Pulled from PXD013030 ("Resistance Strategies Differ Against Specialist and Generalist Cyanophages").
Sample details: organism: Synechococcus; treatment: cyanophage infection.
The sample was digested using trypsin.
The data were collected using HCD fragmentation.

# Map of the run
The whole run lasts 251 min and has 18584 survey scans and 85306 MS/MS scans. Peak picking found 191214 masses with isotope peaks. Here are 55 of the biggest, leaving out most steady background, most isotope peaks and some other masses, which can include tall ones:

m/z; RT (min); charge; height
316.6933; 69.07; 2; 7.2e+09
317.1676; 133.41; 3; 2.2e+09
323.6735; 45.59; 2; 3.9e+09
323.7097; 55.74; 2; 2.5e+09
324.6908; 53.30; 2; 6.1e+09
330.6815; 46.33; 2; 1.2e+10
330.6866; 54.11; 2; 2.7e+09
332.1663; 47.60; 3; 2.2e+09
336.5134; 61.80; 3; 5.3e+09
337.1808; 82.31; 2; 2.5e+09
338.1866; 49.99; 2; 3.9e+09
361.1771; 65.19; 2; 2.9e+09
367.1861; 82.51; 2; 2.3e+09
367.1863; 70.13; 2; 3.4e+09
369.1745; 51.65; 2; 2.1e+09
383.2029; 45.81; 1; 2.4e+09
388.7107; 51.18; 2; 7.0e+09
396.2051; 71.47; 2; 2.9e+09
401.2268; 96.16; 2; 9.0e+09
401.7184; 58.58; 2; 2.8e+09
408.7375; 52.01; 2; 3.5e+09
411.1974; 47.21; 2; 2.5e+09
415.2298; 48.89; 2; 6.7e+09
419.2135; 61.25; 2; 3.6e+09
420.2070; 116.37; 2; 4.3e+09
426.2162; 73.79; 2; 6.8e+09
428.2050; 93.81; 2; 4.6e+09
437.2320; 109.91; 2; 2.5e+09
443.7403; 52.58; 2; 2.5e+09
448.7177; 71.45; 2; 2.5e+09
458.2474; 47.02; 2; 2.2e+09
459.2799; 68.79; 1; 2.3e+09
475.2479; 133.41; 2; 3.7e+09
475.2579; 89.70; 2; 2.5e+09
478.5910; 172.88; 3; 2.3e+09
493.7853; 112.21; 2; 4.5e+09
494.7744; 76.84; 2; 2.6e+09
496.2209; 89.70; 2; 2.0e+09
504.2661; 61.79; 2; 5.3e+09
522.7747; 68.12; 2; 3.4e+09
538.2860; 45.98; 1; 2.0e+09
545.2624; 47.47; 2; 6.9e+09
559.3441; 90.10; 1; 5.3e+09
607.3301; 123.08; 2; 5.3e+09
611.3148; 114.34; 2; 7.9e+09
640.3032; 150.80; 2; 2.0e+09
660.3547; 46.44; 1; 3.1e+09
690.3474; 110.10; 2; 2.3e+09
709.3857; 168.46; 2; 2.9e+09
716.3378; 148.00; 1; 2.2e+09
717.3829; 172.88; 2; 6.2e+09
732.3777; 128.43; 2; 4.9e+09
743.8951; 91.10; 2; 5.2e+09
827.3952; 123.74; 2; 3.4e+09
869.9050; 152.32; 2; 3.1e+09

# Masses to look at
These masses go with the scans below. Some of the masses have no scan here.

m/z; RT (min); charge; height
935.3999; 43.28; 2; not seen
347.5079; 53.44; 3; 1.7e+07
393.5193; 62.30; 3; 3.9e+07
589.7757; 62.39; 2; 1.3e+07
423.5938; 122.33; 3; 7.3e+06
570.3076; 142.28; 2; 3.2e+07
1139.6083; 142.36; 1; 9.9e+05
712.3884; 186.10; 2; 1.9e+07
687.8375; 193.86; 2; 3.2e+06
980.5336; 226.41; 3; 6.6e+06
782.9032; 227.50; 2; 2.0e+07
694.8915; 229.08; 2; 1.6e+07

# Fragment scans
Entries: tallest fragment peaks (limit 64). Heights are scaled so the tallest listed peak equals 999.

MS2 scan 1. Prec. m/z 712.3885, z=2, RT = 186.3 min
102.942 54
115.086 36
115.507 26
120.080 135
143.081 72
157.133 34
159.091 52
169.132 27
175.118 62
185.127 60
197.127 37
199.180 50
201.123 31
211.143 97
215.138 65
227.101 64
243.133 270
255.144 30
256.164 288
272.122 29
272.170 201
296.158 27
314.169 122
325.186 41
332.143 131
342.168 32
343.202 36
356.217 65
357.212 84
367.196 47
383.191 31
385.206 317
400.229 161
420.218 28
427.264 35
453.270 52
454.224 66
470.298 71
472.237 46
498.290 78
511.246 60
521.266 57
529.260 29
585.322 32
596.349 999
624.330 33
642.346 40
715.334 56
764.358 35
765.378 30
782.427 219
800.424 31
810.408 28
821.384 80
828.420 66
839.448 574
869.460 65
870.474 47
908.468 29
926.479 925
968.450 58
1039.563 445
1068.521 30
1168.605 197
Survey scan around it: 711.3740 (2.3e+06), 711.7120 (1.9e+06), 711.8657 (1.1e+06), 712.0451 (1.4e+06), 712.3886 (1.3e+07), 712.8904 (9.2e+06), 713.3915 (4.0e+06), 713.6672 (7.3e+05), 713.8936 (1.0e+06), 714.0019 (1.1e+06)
Peptide candidates:
* AALELSGWPVGAPR: very high
Peak identities: a2 at 115.086; b2 at 143.081; AL-CO internal at 157.133; imm(W) at 159.091; PV-CO internal at 169.132; y1 at 175.118; AL internal at 185.127; PV internal at 197.127; LS internal at 201.123; LE-CO internal at 215.138; LE internal at 243.133; y2-NH3 at 255.144; b3 at 256.164; y2 at 272.170; ALE-H2O internal at 296.158; ALE internal at 314.169; PVGA internal at 325.186; LEL internal at 356.217; a4 at 357.212; b4-H2O at 367.196; b4 at 385.206; y4 at 400.229; a5 at 470.298; b5 at 498.290; b6 at 585.322; y6 at 596.349; b7-H2O at 624.330; b7 at 642.346; y7 at 782.427; a8 at 800.424; b8-H2O at 810.408; b8 at 828.420; y8 at 839.448; y9-H2O at 908.468; y9 at 926.479; y10 at 1039.563; y11 at 1168.605

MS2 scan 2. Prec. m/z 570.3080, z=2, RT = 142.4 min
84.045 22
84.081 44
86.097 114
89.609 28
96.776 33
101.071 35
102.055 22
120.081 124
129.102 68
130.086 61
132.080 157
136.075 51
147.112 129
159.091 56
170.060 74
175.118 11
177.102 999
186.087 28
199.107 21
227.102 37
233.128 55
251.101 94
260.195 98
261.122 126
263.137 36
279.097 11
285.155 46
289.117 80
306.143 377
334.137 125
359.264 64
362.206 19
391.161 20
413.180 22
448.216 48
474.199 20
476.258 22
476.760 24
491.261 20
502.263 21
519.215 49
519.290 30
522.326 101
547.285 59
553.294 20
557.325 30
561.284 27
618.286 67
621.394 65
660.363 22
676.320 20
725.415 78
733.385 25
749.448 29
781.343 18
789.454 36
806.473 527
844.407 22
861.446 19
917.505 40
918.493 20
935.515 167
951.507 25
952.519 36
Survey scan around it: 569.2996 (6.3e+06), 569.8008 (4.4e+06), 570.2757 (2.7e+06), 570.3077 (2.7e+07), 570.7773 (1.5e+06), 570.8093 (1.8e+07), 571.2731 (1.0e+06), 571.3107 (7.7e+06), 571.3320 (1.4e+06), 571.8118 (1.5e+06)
Peptide candidates:
* (+57.02)-FEGQVYVLK: high
Peak identities: imm(E-H2O) at 84.045; imm(K-NH3) at 84.081; imm(L/I) at 86.097; imm(Q) at 101.071; imm(E) at 102.055; imm(F) at 120.081; y1-H2O at 129.102; y1-NH3 at 130.086; imm(Y) at 136.075; y1 at 147.112; a1 at 177.102; GQ internal at 186.087; y2 at 260.195; VY internal at 263.137; GQV internal at 285.155; a2 at 306.143; b2 at 334.137; y3 at 359.264; VYV internal at 362.206; b3 at 391.161; GQVY internal at 448.216; b4 at 519.215; y4 at 522.326; b5 at 618.286; y5 at 621.394; y6 at 749.448; b6 at 781.343; y7-NH3 at 789.454; y7 at 806.473; y8-H2O at 917.505; y8-NH3 at 918.493; y8 at 935.515

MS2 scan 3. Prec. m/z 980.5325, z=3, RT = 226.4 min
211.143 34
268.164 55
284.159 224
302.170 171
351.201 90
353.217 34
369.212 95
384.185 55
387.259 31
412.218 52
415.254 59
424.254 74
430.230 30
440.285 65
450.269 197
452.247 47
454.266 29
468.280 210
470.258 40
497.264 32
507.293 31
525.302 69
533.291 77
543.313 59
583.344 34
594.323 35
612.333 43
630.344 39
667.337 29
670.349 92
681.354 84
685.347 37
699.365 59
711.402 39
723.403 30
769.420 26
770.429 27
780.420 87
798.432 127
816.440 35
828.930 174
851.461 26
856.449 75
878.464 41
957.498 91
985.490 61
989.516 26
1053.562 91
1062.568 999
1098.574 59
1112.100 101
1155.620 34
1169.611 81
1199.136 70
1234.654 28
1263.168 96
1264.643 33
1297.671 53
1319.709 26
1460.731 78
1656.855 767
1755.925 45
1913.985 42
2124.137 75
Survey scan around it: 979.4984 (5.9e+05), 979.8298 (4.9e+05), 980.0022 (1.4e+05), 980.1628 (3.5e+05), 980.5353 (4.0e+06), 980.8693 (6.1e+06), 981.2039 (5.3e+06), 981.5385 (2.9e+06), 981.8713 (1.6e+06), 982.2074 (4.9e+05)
Peptide candidates:
* TSIIGASSVPIGTVPVYQALESVHGSIEK: high
Peak identities: PI internal at 211.143; PIG internal at 268.164; b3-H2O at 284.159; b3 at 302.170; PIGT internal at 369.212; a4 at 387.259; b4 at 415.254; b5-H2O at 454.266; PIGTV internal at 468.280; b6-H2O at 525.302; y5 at 533.291; b6 at 543.313; b7-H2O at 612.333; b7 at 630.344; y6 at 670.349; b8-H2O at 699.365; y7 at 769.420; b9-H2O at 798.432; b9 at 816.440; y15++ at 828.930; y8 at 856.449; y16++ at 878.464; y18++ at 957.498; y9 at 985.490; y20-H2O++ at 1053.562; y20++ at 1062.568; y10 at 1098.574; y21++ at 1112.100; y22++ at 1155.620; y11 at 1169.611; y23++ at 1199.136; y24++ at 1234.654; y25++ at 1263.168; y12 at 1297.671; y26++ at 1319.709; y13 at 1460.731; y15 at 1656.855; y16 at 1755.925; y18 at 1913.985; y20 at 2124.137

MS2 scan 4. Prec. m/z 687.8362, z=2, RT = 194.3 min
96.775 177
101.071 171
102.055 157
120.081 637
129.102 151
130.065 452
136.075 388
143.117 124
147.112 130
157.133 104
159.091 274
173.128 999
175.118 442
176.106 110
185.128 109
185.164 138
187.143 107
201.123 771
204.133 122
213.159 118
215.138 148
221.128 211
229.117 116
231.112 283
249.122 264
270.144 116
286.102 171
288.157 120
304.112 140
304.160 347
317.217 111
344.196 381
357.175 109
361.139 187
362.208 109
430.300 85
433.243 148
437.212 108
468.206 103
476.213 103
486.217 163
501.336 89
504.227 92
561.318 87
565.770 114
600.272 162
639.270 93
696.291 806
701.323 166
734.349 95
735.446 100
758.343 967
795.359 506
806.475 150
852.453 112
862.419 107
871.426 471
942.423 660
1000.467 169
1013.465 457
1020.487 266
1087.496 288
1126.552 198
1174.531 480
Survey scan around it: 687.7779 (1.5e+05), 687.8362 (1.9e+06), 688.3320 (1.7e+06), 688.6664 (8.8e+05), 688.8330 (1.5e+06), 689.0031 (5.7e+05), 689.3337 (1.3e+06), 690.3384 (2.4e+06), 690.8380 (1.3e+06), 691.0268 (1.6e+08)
Peptide candidates:
* SLSSEIGTYFDR: high
Peak identities: imm(E) at 102.055; imm(F) at 120.081; imm(Y) at 136.075; a2 at 173.128; y1 at 175.118; b2 at 201.123; b3-H2O at 270.144; SSE-H2O internal at 286.102; b3 at 288.157; SSE internal at 304.112; b4-H2O at 357.175; y3 at 437.212; b5-H2O at 486.217; b5 at 504.227; y4 at 600.272; y5 at 701.323; y6 at 758.343; y7 at 871.426; y8 at 1000.467; y9 at 1087.496; y10 at 1174.531

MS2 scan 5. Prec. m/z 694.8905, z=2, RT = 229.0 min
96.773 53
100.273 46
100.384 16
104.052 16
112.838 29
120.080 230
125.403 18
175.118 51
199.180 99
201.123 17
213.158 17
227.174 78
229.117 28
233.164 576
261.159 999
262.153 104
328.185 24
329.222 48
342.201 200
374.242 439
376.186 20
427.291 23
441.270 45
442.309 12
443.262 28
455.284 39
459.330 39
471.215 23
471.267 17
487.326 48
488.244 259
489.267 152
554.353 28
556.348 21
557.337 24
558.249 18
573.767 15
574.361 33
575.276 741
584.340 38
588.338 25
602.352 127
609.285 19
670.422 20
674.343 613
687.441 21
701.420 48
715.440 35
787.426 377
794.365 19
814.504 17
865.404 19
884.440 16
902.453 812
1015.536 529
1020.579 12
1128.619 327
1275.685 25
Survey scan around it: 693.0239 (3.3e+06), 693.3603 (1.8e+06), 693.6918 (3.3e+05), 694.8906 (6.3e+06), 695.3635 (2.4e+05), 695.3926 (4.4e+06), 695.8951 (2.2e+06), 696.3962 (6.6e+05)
Peptide candidates:
* LFLLDLVSPESR: very high
Peak identities: imm(F) at 120.080; y1 at 175.118; LL-CO internal at 199.180; LD-CO internal at 201.123; LV internal at 213.158; LL internal at 227.174; LD internal at 229.117; a2 at 233.164; b2 at 261.159; DLV internal at 328.185; LLD internal at 342.201; b3 at 374.242; LDLV internal at 441.270; LLDL internal at 455.284; a4 at 459.330; y4-NH3 at 471.215; b4 at 487.326; y4 at 488.244; FLLD internal at 489.267; y5-NH3 at 558.249; a5 at 574.361; y5 at 575.276; b5-H2O at 584.340; b5 at 602.352; y6 at 674.343; a6 at 687.441; b6 at 715.440; y7 at 787.426; b7 at 814.504; y8-H2O at 884.440; y8 at 902.453; y9 at 1015.536; y10 at 1128.619; y11 at 1275.685

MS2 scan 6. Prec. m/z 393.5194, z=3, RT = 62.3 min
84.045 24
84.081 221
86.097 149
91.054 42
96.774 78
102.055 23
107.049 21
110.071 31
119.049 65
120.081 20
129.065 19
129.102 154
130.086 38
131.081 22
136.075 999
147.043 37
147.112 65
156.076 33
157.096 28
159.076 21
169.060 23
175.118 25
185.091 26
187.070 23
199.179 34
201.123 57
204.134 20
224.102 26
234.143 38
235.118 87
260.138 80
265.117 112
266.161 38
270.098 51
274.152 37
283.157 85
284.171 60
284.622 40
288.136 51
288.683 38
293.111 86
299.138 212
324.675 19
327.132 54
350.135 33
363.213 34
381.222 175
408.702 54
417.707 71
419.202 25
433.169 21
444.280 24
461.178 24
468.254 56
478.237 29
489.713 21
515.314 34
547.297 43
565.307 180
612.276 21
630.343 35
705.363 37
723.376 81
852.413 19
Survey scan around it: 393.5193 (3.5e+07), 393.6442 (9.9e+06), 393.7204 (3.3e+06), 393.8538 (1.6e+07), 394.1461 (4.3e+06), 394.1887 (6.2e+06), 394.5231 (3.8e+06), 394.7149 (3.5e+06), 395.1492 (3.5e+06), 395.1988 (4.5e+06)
Peptide candidates:
* YYEGTPSPHK: very high
Peak identities: imm(E-H2O) at 84.045; imm(K-NH3) at 84.081; imm(E) at 102.055; imm(H) at 110.071; y1-H2O at 129.102; y1-NH3 at 130.086; GT-CO internal at 131.081; imm(Y) at 136.075; y1 at 147.112; PS-CO internal at 157.096; GT internal at 159.076; EG-H2O internal at 169.060; PS internal at 185.091; EG internal at 187.070; PH internal at 235.118; YE-CO internal at 265.117; y2-H2O at 266.161; y5-H2O++ at 274.152; y5++ at 283.157; y2 at 284.171; YE internal at 293.111; a2 at 299.138; y6-H2O++ at 324.675; b2 at 327.132; YEG internal at 350.135; y3-H2O at 363.213; y3 at 381.222; y8-H2O++ at 417.707; PSPH internal at 419.202; y4 at 468.254; y5-H2O at 547.297; y5 at 565.307; y7-H2O at 705.363; y7 at 723.376; y8 at 852.413

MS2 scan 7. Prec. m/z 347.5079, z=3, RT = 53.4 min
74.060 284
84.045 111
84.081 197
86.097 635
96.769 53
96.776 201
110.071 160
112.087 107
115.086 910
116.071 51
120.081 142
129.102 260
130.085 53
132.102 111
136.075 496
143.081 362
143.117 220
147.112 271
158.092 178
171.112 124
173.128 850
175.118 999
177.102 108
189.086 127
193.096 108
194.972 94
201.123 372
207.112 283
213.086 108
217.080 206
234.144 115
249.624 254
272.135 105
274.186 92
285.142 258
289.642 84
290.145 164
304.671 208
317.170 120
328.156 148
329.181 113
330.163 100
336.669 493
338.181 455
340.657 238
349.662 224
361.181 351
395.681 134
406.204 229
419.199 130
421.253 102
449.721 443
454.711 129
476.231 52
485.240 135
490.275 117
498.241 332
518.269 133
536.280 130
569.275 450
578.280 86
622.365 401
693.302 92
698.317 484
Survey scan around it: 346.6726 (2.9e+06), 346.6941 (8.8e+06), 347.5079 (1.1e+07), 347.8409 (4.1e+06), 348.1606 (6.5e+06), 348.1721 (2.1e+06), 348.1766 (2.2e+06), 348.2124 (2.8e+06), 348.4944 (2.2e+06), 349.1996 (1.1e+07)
Peptide candidates:
* AASLEAHADR: very high
Peak identities: imm(E-H2O) at 84.045; imm(L/I) at 86.097; imm(H) at 110.071; imm(R-NH3) at 112.087; a2 at 115.086; b2 at 143.081; y1-NH3 at 158.092; SL-CO internal at 173.128; y1 at 175.118; SL internal at 201.123; y4++ at 249.624; y2-H2O at 272.135; y5++ at 285.142; y2 at 290.145; SLE internal at 330.163; y6-H2O++ at 340.657; y6++ at 349.662; y3 at 361.181; y7++ at 406.204; y8++ at 449.721; y9-H2O++ at 476.231; y9++ at 485.240; y4 at 498.241; y5 at 569.275; y6 at 698.317

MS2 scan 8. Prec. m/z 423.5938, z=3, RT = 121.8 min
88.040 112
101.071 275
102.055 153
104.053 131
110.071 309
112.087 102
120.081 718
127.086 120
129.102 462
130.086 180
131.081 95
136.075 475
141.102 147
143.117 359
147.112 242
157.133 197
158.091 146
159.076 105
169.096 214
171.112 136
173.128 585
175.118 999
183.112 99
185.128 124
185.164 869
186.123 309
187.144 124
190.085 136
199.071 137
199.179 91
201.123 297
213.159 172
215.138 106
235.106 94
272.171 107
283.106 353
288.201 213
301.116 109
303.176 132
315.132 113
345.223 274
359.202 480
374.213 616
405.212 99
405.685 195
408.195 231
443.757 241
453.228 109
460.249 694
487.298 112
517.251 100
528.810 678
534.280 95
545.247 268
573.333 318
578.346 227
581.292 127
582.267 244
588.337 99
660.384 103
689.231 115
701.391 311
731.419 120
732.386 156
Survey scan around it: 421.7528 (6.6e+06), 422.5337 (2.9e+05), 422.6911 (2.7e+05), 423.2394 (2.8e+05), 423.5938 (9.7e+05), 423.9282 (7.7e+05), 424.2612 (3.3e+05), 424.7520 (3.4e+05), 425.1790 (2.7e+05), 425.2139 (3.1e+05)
Peptide candidates:
* LVGLK(+57.02)QLTPSR: low
* LVGLK(+57.02)QITPSR: very low
Peak identities under the best match: imm(Q) at 101.071; imm(R-NH3) at 112.087; y1-NH3 at 158.091; y1 at 175.118; a2 at 185.164; b2 at 213.159; y3 at 359.202; y7++ at 443.757; y4 at 460.249; y9++ at 528.810; y5 at 573.333; y10++ at 578.346; y6 at 701.391

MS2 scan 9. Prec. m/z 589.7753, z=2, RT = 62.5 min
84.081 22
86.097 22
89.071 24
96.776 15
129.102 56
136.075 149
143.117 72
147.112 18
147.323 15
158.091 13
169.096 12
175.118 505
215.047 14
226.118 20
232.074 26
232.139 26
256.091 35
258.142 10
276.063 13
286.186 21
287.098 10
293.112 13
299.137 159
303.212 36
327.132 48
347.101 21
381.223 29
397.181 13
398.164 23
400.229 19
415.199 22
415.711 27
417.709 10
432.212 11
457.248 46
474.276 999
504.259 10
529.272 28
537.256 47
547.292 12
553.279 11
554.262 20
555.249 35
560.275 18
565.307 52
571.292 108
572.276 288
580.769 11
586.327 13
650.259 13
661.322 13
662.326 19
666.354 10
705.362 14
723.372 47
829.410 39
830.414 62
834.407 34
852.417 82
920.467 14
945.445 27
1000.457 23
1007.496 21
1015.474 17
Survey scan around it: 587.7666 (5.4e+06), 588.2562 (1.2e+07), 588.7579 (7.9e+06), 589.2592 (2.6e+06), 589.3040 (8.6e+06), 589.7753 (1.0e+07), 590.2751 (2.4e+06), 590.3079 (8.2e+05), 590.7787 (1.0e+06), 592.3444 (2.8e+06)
The same neutral mass as scan 6, in a different charge state and at about the same time. The peaks in common include scan 6's b2, y1, y3, y5, y7 and y8.
Peptide candidates:
* YYEGTPSPHK: very high
Peak identities: imm(K-NH3) at 84.081; y1-H2O at 129.102; imm(Y) at 136.075; y1 at 147.112; a2 at 299.137; b2 at 327.132; y3 at 381.223; y8-H2O++ at 417.709; y5-H2O at 547.292; y5 at 565.307; prec-H2O++ at 580.769; y6 at 666.354; y7-H2O at 705.362; y7 at 723.372; y8-H2O at 834.407; y8 at 852.417; y9 at 1015.474

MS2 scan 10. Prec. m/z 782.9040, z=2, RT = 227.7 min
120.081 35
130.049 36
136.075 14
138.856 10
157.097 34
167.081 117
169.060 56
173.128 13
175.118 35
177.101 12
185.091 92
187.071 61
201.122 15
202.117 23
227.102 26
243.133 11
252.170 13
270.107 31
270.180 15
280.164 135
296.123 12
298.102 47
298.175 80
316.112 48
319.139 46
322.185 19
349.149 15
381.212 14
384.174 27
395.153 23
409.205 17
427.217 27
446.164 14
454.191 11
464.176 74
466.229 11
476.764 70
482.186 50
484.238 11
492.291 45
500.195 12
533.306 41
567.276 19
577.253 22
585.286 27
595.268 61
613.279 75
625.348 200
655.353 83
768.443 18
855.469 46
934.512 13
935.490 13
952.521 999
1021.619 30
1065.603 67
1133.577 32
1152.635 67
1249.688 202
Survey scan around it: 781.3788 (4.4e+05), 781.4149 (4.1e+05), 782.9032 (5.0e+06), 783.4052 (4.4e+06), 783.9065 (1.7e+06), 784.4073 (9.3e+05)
Peptide candidates:
* EGEPSLPSIYGLFR: very high
Peak identities: imm(F) at 120.081; imm(Y) at 136.075; PS-CO internal at 157.097; PS-H2O internal at 167.081; b2-H2O at 169.060; SL-CO internal at 173.128; y1 at 175.118; PS internal at 185.091; b2 at 187.071; SL internal at 201.122; EP internal at 227.102; PSL-H2O internal at 280.164; b3-H2O at 298.102; PSL internal at 298.175; b3 at 316.112; y2 at 322.185; b4-H2O at 395.153; EPSL internal at 427.217; y8++ at 476.764; b5-H2O at 482.186; y4 at 492.291; b5 at 500.195; y9++ at 533.306; a6 at 585.286; b6-H2O at 595.268; b6 at 613.279; y11++ at 625.348; y5 at 655.353; y6 at 768.443; y7 at 855.469; y8-H2O at 934.512; y8-NH3 at 935.490; y8 at 952.521; y9 at 1065.603; y10 at 1152.635; y11 at 1249.688

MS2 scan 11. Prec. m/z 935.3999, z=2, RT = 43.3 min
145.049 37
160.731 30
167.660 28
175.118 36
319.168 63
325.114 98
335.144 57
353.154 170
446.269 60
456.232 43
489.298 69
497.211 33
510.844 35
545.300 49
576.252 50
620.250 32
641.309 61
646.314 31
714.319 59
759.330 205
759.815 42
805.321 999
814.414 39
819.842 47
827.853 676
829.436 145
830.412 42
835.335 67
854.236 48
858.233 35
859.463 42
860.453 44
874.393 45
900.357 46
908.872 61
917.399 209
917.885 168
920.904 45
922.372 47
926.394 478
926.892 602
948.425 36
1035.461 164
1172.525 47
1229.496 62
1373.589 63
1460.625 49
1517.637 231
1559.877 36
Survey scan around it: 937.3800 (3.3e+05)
Peptide candidates:
* SQHGSGSGHSSGYGQHGSR: very high
Peak identities: y1 at 175.118; y3 at 319.168; b3-H2O at 335.144; b3 at 353.154; y4 at 456.232; b5 at 497.211; y6 at 641.309; y16++ at 759.330; y17++ at 827.853; b9 at 835.335; b10 at 922.372; prec-H2O++ at 926.394; prec-NH3++ at 926.892; y9 at 948.425; y10 at 1035.461; y11 at 1172.525; b13 at 1229.496; y14 at 1373.589; y15 at 1460.625; y16 at 1517.637

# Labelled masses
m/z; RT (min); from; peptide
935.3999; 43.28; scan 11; SQHGSGSGHSSGYGQHGSR
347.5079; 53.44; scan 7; AASLEAHADR
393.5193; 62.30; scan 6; YYEGTPSPHK
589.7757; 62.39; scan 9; YYEGTPSPHK
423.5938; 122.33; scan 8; LVGLK(+57.02)QLTPSR (I or L uncertain)
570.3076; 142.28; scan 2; (+57.02)-FEGQVYVLK
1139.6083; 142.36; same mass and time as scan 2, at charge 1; (+57.02)-FEGQVYVLK
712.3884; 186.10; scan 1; AALELSGWPVGAPR
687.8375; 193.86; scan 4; SLSSEIGTYFDR
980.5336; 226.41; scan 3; TSIIGASSVPIGTVPVYQALESVHGSIEK
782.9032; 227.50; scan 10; EGEPSLPSIYGLFR
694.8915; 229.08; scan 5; LFLLDLVSPESR